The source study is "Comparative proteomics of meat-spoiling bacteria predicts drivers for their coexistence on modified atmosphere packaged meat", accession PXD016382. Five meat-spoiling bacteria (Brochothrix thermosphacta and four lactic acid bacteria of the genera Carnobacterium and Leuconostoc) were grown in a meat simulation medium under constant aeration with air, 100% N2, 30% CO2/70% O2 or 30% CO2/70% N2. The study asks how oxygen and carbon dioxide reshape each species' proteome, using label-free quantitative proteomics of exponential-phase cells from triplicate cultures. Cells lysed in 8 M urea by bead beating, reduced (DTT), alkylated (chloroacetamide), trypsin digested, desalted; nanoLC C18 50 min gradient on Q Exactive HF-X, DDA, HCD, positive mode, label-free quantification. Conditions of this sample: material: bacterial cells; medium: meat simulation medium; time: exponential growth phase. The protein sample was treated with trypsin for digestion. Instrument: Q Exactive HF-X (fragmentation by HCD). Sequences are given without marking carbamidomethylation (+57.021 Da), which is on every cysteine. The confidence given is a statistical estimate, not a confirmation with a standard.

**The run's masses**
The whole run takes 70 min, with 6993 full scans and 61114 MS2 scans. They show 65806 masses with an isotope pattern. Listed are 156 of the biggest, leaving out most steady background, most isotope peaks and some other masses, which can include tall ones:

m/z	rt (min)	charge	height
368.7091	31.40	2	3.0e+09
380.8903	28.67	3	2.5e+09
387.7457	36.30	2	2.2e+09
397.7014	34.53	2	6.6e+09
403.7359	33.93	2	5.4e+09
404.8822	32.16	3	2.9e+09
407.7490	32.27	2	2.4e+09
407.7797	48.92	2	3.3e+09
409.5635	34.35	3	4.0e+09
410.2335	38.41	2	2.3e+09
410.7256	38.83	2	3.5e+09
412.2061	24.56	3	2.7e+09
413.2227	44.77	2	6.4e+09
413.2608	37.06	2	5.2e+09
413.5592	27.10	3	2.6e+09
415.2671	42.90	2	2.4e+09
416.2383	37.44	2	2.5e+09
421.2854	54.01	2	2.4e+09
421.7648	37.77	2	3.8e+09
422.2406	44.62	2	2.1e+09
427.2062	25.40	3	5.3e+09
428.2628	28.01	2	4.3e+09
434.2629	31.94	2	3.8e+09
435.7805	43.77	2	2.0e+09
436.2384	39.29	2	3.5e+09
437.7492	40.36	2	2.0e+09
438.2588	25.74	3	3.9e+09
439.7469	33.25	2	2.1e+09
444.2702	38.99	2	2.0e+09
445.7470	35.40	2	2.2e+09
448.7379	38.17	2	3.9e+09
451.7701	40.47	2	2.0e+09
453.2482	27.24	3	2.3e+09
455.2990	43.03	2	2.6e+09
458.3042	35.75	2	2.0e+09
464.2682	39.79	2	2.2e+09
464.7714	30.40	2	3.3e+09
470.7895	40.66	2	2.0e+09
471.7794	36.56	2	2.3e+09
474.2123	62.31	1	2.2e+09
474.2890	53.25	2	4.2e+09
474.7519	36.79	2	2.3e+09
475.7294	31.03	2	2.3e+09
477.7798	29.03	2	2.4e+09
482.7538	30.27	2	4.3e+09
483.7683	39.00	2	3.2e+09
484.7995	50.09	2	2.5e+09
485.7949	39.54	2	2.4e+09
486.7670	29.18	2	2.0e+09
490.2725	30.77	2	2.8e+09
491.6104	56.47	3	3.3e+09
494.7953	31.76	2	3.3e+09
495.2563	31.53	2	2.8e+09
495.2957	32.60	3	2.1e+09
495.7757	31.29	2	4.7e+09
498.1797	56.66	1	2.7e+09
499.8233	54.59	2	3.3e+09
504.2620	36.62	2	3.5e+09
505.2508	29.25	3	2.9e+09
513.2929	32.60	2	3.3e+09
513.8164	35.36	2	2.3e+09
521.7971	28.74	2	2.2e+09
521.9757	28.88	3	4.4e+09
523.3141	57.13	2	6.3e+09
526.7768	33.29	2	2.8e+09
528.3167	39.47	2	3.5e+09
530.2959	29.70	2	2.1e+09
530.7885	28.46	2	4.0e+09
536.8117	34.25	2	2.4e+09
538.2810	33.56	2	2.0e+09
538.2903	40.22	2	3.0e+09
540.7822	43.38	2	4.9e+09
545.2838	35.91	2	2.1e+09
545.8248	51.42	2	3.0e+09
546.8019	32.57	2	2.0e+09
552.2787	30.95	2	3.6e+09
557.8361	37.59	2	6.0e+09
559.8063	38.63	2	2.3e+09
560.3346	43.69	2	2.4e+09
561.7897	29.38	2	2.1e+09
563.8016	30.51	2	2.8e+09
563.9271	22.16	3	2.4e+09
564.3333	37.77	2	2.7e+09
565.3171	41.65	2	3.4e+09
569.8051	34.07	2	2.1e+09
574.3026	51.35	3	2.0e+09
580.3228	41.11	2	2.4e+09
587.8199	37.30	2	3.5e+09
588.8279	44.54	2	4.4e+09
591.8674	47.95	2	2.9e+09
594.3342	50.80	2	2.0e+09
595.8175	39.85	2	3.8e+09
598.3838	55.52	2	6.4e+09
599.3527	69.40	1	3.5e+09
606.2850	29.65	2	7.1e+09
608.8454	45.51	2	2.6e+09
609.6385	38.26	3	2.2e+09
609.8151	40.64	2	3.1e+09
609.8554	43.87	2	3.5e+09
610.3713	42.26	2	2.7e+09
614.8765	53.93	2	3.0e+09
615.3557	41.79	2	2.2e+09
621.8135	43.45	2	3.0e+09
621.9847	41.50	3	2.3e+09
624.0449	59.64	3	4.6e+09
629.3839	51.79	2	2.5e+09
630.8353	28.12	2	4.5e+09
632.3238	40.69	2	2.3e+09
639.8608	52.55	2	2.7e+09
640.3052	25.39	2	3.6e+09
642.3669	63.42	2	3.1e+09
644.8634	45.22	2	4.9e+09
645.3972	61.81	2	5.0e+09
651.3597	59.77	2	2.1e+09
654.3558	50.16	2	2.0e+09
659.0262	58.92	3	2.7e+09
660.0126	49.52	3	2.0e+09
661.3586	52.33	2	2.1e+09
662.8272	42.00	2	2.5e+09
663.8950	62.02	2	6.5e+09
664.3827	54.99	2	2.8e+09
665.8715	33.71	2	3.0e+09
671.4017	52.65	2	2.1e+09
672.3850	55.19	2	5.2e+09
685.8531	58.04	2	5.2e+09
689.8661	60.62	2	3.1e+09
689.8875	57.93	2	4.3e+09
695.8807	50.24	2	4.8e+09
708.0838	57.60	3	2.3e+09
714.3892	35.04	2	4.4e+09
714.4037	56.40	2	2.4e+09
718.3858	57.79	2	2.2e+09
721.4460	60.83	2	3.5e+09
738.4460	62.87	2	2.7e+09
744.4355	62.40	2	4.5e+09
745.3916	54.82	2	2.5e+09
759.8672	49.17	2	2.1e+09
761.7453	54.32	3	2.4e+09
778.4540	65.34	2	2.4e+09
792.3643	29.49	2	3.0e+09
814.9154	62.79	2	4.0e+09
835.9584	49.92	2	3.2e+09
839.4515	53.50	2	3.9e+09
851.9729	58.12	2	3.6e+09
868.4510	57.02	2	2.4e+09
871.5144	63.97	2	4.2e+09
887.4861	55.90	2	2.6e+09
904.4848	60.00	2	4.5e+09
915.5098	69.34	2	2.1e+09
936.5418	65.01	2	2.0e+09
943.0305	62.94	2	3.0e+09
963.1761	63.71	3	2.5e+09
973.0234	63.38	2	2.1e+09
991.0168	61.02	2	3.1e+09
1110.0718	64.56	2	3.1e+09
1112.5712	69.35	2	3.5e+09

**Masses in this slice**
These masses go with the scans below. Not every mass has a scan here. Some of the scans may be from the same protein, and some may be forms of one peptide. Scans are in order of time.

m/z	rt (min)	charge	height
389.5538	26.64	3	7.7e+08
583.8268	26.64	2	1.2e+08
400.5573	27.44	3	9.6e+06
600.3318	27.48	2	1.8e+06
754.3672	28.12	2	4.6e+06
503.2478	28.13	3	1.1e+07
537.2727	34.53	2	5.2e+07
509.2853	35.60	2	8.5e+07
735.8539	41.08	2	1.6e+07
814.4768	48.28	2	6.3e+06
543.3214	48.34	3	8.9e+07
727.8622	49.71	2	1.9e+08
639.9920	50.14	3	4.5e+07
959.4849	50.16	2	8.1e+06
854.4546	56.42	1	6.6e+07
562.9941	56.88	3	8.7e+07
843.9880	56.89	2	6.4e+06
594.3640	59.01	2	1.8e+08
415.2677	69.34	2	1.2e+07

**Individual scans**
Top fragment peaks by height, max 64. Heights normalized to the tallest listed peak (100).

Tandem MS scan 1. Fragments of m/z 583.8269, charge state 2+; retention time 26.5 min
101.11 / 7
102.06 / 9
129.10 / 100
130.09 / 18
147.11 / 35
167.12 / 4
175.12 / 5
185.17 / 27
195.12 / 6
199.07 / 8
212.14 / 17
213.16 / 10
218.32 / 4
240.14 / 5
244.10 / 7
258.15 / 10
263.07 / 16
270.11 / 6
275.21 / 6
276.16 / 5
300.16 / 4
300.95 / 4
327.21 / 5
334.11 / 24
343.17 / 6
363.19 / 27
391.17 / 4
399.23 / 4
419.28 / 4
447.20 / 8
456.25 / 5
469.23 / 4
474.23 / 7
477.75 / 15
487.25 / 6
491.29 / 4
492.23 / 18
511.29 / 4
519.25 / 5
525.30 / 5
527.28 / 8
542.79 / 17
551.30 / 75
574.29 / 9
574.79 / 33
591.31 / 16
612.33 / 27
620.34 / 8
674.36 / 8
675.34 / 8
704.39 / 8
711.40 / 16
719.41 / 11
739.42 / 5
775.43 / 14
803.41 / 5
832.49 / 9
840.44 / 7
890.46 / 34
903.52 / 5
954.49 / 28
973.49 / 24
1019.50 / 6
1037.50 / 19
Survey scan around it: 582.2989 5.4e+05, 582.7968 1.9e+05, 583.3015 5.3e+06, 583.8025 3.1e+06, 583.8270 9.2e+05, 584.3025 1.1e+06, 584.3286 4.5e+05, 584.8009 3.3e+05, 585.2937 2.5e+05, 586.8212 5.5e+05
Possible identities:
- IVNEVSHVNR (prob. 99%)
Fragment ions:
102.06  immonium E
175.12  y1
185.17  a2
213.16  b2
327.21  b3
456.25  b4
469.23  y8-NH3(2+)
477.75  y8(2+)
525.30  y4
527.28  y9(2+)
612.33  y5
711.40  y6
840.44  y7
954.49  y8
Likely interfering peptide: KM[Oxidation]DALVESEK, charge 2, m/z 583.30; its peaks: y1 147.11, y3 363.19, b3 391.17, y4 492.23, y5 591.31, b6 674.36, y6 704.39, y7 775.43, b7 803.41, y8 890.46, y9 1037.50

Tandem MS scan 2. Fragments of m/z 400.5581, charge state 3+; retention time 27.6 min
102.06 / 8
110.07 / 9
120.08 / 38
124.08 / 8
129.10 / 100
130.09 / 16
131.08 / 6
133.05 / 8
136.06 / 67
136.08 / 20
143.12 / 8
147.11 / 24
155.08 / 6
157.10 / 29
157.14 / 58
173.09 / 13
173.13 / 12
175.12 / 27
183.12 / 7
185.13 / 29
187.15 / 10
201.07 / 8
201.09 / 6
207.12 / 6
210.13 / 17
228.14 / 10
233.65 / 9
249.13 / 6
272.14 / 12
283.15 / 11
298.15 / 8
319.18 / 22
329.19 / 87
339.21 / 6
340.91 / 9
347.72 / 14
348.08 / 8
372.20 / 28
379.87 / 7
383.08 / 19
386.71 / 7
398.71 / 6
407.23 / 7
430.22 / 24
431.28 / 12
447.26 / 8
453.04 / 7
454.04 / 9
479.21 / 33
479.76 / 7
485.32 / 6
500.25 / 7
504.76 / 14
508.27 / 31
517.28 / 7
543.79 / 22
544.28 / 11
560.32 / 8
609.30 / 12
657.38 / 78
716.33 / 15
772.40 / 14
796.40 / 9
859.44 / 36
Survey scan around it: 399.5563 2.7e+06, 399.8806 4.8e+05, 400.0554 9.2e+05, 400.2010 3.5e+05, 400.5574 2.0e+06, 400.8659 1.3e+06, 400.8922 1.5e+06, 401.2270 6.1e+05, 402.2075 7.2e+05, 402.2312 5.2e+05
Possible identities:
- LAGVSDPEQKR (prob. 99%)
Fragment ions:
102.06  immonium E
157.14  a2
175.12  y1
185.13  b2
228.14  internal AGV
329.19  y5(2+)
386.71  y6(2+)
430.22  y7(2+)
431.28  y3
479.76  y8(2+)
504.76  b10-NH3(2+)
508.27  y9(2+)
543.79  y10(2+)
560.32  y4
657.38  y5
772.40  y6
859.44  y7

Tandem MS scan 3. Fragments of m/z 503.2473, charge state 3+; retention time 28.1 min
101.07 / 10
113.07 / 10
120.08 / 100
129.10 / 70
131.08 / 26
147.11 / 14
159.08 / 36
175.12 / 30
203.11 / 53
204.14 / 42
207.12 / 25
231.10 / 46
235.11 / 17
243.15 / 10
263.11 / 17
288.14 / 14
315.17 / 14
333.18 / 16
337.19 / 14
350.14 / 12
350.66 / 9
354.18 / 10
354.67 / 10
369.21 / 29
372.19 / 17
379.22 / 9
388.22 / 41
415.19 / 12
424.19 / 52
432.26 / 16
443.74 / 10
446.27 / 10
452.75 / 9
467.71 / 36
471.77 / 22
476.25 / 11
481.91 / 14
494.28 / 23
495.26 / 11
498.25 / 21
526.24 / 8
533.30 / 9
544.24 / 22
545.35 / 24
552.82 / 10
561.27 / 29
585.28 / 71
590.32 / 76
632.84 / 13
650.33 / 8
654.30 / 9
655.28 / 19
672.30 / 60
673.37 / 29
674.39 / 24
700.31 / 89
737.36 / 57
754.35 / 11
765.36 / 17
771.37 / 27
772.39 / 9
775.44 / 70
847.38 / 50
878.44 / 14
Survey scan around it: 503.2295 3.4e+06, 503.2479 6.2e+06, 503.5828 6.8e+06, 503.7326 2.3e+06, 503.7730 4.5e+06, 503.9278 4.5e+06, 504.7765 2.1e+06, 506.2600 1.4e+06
Possible identities:
- KNEGDQVM[Oxidation]GSLEGK (prob. 99%)
Fragment ions:
101.07  immonium Q
113.07  b2-H2O(2+)
129.10  y1-H2O
147.11  y1
204.14  y2
243.15  b2
315.17  y3-H2O
333.18  y3
354.18  b3-H2O
372.19  b3
446.27  y4
481.91  p-CH4SO(3+)
526.24  b5-H2O
533.30  y5
544.24  b5
590.32  y6
654.30  b6-H2O
655.28  b6-NH3
672.30  b6
737.36  y7
754.35  b7-NH3
771.37  b7

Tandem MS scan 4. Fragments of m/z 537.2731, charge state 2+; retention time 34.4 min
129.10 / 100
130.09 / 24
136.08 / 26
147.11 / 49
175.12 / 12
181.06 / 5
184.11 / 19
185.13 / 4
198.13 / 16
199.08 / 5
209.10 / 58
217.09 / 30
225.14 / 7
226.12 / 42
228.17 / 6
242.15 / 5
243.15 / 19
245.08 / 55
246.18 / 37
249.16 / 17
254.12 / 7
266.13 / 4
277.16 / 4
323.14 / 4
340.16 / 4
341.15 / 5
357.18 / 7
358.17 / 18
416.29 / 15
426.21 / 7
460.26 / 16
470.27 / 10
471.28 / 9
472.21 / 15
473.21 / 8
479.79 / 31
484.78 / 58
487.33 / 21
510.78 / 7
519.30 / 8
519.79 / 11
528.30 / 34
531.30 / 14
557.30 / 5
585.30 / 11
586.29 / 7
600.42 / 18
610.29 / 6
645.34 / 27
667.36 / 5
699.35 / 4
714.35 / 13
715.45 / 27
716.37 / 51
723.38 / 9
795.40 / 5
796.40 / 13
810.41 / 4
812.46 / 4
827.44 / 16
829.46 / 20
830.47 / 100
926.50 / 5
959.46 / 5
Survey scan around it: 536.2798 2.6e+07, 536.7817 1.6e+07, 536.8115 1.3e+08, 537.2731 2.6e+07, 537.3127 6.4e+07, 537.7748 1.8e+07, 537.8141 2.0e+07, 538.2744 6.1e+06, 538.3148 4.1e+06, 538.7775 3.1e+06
Possible identities:
- DEIANAGLDR (prob. 99%)
Fragment ions:
175.12  y1
217.09  a2
245.08  b2
460.26  y4
531.30  y5
645.34  y6
699.35  y7-NH3
829.46  y8
Likely interfering peptide: NKDDIAGIVK, charge 2, m/z 536.81; its peaks: y1 147.11, b2 243.15, y2 246.18, y4 416.29, b4 473.21, y5 487.33, b5 586.29, y6 600.42, b7 714.35, b8 827.44, y8 830.47, b9 926.50

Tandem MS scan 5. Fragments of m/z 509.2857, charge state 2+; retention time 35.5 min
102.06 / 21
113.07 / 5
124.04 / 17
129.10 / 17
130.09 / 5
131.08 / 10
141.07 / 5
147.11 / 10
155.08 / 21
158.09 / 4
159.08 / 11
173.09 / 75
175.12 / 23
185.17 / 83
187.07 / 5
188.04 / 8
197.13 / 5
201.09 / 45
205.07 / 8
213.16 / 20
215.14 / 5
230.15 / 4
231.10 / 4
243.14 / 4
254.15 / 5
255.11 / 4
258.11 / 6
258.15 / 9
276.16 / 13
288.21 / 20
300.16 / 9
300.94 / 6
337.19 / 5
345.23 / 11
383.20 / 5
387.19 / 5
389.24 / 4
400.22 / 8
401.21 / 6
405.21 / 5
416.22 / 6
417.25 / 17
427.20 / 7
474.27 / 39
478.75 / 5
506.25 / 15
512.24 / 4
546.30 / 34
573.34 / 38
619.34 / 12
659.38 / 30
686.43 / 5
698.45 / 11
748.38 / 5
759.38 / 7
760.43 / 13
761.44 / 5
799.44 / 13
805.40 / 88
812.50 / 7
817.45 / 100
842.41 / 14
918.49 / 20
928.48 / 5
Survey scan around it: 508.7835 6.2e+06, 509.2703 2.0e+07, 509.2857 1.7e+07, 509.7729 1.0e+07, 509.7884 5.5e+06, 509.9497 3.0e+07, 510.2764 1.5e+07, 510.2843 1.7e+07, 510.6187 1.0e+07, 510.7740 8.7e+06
Possible identities:
- VLGEITEEK (prob. 50%)
- VLGELTEEK (prob. 50%)
Fragment ions (best match):
102.06  immonium E
129.10  y1-H2O
130.09  y1-NH3
147.11  y1
185.17  a2
213.16  b2
258.15  y2-H2O
276.16  y2
300.16  internal LGE
387.19  y3-H2O
401.21  internal GEIT
405.21  y3
506.25  y4
619.34  y5
748.38  y6
805.40  y7
918.49  y8

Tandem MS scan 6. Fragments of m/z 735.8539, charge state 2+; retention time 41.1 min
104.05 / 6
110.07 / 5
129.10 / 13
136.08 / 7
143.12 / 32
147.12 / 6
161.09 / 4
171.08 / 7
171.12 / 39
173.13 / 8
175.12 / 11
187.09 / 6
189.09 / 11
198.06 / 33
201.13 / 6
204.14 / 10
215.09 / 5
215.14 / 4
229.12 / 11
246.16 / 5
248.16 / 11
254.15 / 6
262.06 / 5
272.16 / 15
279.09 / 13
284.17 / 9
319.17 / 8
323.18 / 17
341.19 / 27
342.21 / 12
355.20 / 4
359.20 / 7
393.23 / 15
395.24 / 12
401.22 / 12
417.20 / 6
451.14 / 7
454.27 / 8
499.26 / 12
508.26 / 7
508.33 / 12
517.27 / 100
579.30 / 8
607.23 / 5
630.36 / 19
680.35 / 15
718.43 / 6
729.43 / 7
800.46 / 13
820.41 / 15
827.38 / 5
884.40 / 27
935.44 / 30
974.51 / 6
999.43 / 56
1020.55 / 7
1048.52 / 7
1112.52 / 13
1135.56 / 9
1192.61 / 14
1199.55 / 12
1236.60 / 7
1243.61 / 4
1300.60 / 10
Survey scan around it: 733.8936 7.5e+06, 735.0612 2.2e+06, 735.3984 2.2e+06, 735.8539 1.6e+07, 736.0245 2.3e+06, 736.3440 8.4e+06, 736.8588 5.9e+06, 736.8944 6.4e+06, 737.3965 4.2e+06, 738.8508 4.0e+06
Possible identities:
- AVTSIDGM[Oxidation]TADFAR (prob. 90%)
Fragment ions:
104.05  immonium M
143.12  a2
171.12  b2
175.12  y1
246.16  y2
254.15  b3-H2O
272.16  b3
341.19  b4-H2O
359.20  b4
393.23  y3
417.20  internal TSID
454.27  b5-H2O
508.26  y4
579.30  y5
680.35  y6
820.41  y8-CH4SO
827.38  y7
884.40  y8
935.44  y9-CH4SO
999.43  y9
1048.52  y10-CH4SO
1112.52  y10
1135.56  y11-CH4SO
1199.55  y11
1236.60  y12-CH4SO
1300.60  y12
Likely interfering peptide: M[Oxidation]MGDGYAVIPTDGK, charge 2, m/z 735.85; its peaks: y1 147.12, y2 204.14, b2 279.09, y3 319.17, b4 451.14, y5 517.27, y6 630.36, y8 800.46, y10 1020.55, y12 1192.61

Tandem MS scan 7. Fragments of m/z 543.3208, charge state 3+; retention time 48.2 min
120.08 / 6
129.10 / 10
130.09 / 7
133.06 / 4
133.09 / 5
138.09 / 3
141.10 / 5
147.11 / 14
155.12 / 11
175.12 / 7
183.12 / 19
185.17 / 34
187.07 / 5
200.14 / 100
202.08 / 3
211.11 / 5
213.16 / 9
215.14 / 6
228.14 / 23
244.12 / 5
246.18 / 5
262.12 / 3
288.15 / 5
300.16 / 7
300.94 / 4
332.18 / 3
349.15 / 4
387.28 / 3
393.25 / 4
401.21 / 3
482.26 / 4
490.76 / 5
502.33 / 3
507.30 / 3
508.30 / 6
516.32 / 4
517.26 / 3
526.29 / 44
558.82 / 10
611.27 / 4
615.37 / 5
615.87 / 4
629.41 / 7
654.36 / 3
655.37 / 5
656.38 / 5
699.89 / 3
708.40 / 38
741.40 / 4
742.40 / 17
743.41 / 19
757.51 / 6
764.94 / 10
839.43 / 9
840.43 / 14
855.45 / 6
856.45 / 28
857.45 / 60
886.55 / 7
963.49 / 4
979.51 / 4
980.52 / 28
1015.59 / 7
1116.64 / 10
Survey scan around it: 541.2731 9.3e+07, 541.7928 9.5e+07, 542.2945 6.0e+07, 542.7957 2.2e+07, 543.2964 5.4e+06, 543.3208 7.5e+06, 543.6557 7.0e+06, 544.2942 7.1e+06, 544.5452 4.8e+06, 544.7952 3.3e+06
Possible identities:
- VLGEITEEKLEIVR (prob. 50%)
- VLGELTEEKLEIVR (prob. 50%)
Fragment ions (best match):
175.12  y1
185.17  a2
213.16  b2
300.16  internal LGE
387.28  y3
401.21  internal GEIT
508.30  y8(2+)
516.32  y4
558.82  y9(2+)
615.37  y10(2+)
629.41  y5
699.89  y12-NH3(2+)
708.40  y12(2+)
742.40  b7
757.51  y6
764.94  y13(2+)
886.55  y7
1015.59  y8
1116.64  y9
Likely interfering peptide: NLNSFNFVK, charge 2, m/z 541.79; its peaks: y1 147.11, b2 228.14, y2 246.18, y3 393.25, y4 507.30, y6 741.40, y7 855.45

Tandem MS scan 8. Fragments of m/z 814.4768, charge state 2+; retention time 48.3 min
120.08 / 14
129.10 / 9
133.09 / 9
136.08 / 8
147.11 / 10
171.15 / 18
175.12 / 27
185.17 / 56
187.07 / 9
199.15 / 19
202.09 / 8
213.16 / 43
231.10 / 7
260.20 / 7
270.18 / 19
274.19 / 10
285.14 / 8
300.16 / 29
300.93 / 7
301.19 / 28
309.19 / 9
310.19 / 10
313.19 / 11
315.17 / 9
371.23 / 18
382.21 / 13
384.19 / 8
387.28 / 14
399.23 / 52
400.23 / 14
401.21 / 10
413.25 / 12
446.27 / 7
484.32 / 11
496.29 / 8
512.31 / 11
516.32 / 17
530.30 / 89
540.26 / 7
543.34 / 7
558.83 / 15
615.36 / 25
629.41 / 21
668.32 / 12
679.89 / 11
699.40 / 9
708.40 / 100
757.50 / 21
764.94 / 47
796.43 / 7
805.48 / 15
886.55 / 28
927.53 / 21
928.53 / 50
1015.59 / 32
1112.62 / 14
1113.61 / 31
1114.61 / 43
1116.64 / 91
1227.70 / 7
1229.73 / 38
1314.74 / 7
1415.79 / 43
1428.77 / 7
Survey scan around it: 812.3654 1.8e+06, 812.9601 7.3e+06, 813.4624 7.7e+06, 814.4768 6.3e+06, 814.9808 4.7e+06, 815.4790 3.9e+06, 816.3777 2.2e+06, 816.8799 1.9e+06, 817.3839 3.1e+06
Possible identities:
- VLGEITEEKLEIVR (prob. 50%)
- VLGELTEEKLEIVR (prob. 50%)
Fragment ions (best match):
175.12  y1
185.17  a2
187.07  internal GE
213.16  b2
231.10  internal TE
270.18  b3
274.19  y2
300.16  internal LGE
371.23  a4
387.28  y3
399.23  b4
413.25  internal LGEI
484.32  a5
512.31  b5
516.32  y4
558.83  y9(2+)
615.36  y10(2+)
629.41  y5
679.89  y11(2+)
699.40  y12-H2O(2+)
708.40  y12(2+)
757.50  y6
764.94  y13(2+)
805.48  p-H2O(2+)
886.55  y7
1015.59  y8
1116.64  y9
1229.73  y10
1415.79  y12

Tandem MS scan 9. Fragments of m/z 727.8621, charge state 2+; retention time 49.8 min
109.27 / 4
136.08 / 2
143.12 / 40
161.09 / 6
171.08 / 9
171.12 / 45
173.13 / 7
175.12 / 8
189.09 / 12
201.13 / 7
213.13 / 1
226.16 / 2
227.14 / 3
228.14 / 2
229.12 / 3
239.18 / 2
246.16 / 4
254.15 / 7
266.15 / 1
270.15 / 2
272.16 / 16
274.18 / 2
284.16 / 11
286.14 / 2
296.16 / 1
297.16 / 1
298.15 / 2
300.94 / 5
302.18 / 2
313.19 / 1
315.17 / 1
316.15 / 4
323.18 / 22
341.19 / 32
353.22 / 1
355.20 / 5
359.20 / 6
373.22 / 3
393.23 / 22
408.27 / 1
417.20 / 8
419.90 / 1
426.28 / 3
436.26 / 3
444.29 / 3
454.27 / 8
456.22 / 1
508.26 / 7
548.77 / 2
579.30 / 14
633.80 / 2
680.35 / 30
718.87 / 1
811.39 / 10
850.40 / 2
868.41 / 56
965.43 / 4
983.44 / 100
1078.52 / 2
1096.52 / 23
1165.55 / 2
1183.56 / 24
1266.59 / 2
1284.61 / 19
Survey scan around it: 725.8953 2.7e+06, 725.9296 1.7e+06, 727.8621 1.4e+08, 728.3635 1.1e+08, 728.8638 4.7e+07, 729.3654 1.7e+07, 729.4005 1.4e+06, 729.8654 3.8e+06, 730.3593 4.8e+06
Relative to scan 6, the neutral mass is about 15.98 Da lighter. Recurring here: that scan's b3, b4, y1, y2, y3, y4, y5 and y6. Shifted by that mass: scan 6's y7 to 811.39, y8 to 868.41, y9 to 983.44, y10 to 1096.52, y11 to 1183.56.
Possible identities:
- AVTSIDGMTADFAR (prob. 99%)
Fragment ions:
143.12  a2
161.09  internal TS-CO
171.08  internal TS-H2O
171.12  b2
173.13  internal VT-CO
175.12  y1
189.09  internal TS
201.13  internal VT
229.12  internal ID
246.16  y2
254.15  b3-H2O
272.16  b3
284.16  internal TSI-H2O
286.14  internal IDG
298.15  internal SID-H2O
302.18  internal TSI
316.15  internal SID
341.19  b4-H2O
359.20  b4
393.23  y3
417.20  internal TSID
454.27  b5-H2O
508.26  y4
548.77  y10(2+)
579.30  y5
633.80  y12-H2O(2+)
680.35  y6
811.39  y7
850.40  y8-H2O
868.41  y8
965.43  y9-H2O
983.44  y9
1078.52  y10-H2O
1096.52  y10
1165.55  y11-H2O
1183.56  y11
1266.59  y12-H2O
1284.61  y12

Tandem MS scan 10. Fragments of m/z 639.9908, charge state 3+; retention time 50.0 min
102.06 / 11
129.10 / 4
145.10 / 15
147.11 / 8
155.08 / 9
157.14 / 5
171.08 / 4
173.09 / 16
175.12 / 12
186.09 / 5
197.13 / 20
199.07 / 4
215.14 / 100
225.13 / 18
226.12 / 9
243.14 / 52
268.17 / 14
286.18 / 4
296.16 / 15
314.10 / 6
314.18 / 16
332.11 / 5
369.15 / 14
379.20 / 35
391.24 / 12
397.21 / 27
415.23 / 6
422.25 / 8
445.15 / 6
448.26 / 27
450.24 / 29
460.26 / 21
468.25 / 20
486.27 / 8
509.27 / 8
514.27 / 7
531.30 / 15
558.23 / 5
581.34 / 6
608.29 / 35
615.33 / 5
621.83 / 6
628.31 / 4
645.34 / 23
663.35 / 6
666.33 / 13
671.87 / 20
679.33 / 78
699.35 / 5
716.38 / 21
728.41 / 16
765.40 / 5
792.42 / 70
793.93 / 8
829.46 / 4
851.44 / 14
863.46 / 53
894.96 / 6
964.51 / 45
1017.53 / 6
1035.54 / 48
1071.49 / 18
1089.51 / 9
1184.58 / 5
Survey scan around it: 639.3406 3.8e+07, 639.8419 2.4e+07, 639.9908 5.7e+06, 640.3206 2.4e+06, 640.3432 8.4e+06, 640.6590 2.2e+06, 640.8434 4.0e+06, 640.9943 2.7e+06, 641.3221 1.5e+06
Compared with scan 4, this peptide measures about 844.42 Da heavier. Recurring here: scan 4's y1, y4, y5, y6 and y8. Moved by the same mass: that scan's b2 to 1089.51 (b9 here).
Possible identities:
- ESDMILRDEIANAGLDR (prob. 99%)
Fragment ions:
102.06  a1
175.12  y1
199.07  b2-H2O
314.10  b3-H2O
332.11  b3
445.15  b4-H2O
460.26  y4
514.27  y5-NH3
531.30  y5
558.23  b5-H2O
615.33  y11(2+)
628.31  y6-NH3
645.34  y6
663.35  y12-NH3(2+)
671.87  y12(2+)
699.35  y7-NH3
716.38  y7
728.41  y13(2+)
793.93  y14(2+)
829.46  y8
851.44  y15(2+)
894.96  y16(2+)
1071.49  b9-H2O
1089.51  b9
1184.58  b10-H2O
Likely interfering peptide: ELATALACGPFK, charge 2, m/z 639.34; its peaks: y1 147.11, b2 243.14, b3 314.18, y3 391.24, b4 415.23, y4 448.26, y5 608.29, y6 679.33, y7 792.42, y8 863.46, y9 964.51, y10 1035.54

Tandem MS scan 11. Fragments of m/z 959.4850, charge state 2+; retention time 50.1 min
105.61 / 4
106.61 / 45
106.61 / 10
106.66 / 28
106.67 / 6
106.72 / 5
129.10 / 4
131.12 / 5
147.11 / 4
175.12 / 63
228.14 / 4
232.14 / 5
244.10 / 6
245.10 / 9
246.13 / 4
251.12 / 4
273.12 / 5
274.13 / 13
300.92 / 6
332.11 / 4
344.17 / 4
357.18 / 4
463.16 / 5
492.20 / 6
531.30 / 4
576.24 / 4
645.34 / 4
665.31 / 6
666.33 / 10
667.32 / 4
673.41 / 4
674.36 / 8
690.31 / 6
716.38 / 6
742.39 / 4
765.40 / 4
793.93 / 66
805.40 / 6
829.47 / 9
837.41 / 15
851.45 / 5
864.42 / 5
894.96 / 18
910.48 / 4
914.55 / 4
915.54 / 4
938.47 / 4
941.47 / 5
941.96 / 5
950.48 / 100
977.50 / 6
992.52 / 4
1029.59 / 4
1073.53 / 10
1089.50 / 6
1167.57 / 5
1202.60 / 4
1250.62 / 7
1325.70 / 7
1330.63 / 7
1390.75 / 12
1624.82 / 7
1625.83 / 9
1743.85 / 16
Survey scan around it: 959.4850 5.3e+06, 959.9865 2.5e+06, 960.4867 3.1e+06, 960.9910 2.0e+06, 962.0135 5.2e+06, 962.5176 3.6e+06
The same neutral mass as scan 10, at another charge and at about the same time. Recurring here: that scan's y1, y5, y6, y7, y8, y14(2+), y15(2+) and y16(2+).
Possible identities:
- ESDMILRDEIANAGLDR (prob. 99%)
Fragment ions:
175.12  y1
273.12  y2-NH3
332.11  b3
357.18  internal AGLD
463.16  b4
531.30  y5
576.24  b5
645.34  y6
716.38  y7
793.93  y14(2+)
829.47  y8
851.45  y15(2+)
894.96  y16(2+)
941.47  y9-NH3
950.48  p-H2O(2+)
1073.53  y10
1089.50  b9
1202.60  b10
1325.70  y12-NH3
1743.85  b16

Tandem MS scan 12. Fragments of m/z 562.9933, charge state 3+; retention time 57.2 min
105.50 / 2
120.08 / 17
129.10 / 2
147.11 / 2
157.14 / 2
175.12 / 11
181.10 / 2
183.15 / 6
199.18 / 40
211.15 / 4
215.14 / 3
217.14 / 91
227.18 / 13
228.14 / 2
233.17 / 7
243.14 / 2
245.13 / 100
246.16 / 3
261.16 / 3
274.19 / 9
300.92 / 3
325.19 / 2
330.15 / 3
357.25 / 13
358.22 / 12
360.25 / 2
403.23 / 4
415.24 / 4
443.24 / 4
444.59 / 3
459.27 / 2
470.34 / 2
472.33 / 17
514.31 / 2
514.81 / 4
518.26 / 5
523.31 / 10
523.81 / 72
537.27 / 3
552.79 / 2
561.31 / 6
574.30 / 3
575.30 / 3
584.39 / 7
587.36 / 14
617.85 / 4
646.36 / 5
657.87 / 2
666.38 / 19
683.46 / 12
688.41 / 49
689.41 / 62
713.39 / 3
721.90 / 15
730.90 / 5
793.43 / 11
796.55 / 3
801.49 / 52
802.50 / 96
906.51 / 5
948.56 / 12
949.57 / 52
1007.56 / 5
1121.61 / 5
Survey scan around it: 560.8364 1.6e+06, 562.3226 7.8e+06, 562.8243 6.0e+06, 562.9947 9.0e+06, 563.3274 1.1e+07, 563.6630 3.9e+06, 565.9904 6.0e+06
Possible identities:
- LIEPLNTLFKDEVR (prob. 99%)
Fragment ions:
120.08  immonium F
175.12  y1
199.18  a2
227.18  b2
274.19  y2
403.23  y3
444.59  y11(3+)
518.26  y4
552.79  y9-NH3(2+)
561.31  y9(2+)
617.85  y10(2+)
646.36  y5
657.87  y11-NH3(2+)
666.38  y11(2+)
721.90  y12-H2O(2+)
730.90  y12(2+)
793.43  y6
906.51  y7
1007.56  y8
1121.61  y9

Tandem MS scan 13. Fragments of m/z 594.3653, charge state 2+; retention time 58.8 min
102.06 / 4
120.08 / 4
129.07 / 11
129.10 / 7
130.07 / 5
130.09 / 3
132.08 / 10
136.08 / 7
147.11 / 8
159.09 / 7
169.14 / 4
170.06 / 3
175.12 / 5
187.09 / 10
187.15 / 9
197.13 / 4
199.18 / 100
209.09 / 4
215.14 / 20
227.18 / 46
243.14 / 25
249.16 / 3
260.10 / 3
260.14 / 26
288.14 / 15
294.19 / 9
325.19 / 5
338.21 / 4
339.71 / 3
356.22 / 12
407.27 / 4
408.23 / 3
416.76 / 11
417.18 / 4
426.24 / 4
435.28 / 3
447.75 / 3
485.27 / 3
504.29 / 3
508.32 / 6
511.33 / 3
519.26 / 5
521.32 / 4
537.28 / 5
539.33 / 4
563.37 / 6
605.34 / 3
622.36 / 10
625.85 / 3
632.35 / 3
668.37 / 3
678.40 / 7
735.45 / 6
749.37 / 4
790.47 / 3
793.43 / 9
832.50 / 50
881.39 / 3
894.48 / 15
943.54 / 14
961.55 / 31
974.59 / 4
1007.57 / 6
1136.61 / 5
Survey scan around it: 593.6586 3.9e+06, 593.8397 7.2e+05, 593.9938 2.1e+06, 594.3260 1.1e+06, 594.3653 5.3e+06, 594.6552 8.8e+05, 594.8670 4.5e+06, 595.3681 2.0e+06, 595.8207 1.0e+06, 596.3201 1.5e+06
Relative to scan 12, this peptide measures about 499.24 Da lighter. Recurring here: that scan's b2. Moved by the same mass: scan 12's y5 to 147.11 (y1 here), y6 to 294.19 (y2 here), y7 to 407.27 (y3 here), y8 to 508.32 (y4 here), y9 to 622.36 (y5 here).
Possible identities:
- LIEPLNTLFK (prob. 99%)
Fragment ions:
102.06  immonium E
120.08  immonium F
129.10  y1-H2O
130.09  y1-NH3
147.11  y1
187.15  internal TL-CO
197.13  internal TL-H2O
199.18  a2
215.14  internal TL
227.18  b2
243.14  internal IE
294.19  y2
325.19  internal PLN
338.21  b3-H2O
356.22  b3
407.27  y3
416.76  y7(2+)
426.24  internal PLNT
508.32  y4
539.33  internal PLNTL
605.34  y5-NH3
622.36  y5
735.45  y6
832.50  y7
943.54  y8-H2O
961.55  y8

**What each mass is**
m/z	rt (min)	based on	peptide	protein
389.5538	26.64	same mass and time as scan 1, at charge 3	IVNEVSHVNR	guaA
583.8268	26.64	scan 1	IVNEVSHVNR	guaA
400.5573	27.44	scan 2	LAGVSDPEQKR	guaA
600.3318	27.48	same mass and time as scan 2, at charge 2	LAGVSDPEQKR	guaA
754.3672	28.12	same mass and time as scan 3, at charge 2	KNEGDQVM[Oxidation]GSLEGK	guaA
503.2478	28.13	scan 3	KNEGDQVM[Oxidation]GSLEGK	guaA
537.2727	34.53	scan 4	DEIANAGLDR	guaA
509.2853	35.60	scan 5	VLGEITEEK (I or L uncertain)	guaA
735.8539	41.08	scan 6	AVTSIDGM[Oxidation]TADFAR	guaA
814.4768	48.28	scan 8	VLGEITEEKLEIVR (I or L uncertain)	guaA
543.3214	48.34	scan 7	VLGEITEEKLEIVR (I or L uncertain)	guaA
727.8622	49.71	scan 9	AVTSIDGMTADFAR	guaA
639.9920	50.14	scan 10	ESDMILRDEIANAGLDR	guaA
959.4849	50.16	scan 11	ESDMILRDEIANAGLDR	guaA
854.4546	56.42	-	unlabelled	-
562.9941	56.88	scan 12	LIEPLNTLFKDEVR	guaA
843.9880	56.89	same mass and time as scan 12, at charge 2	LIEPLNTLFKDEVR	guaA
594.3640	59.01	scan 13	LIEPLNTLFK	guaA
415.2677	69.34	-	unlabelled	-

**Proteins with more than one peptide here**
- Scans 1, 2, 3, 4, 5, 6, 7, 8, 9, 10, 11, 12 and 13: 10 peptides of GMP synthase [glutamine-hydrolyzing] (guaA, A0A5F0MV55). These scans cover residues 257-270, 288-298, 359-372, 399-429, 461-474 and 487-496 of its 512 residues.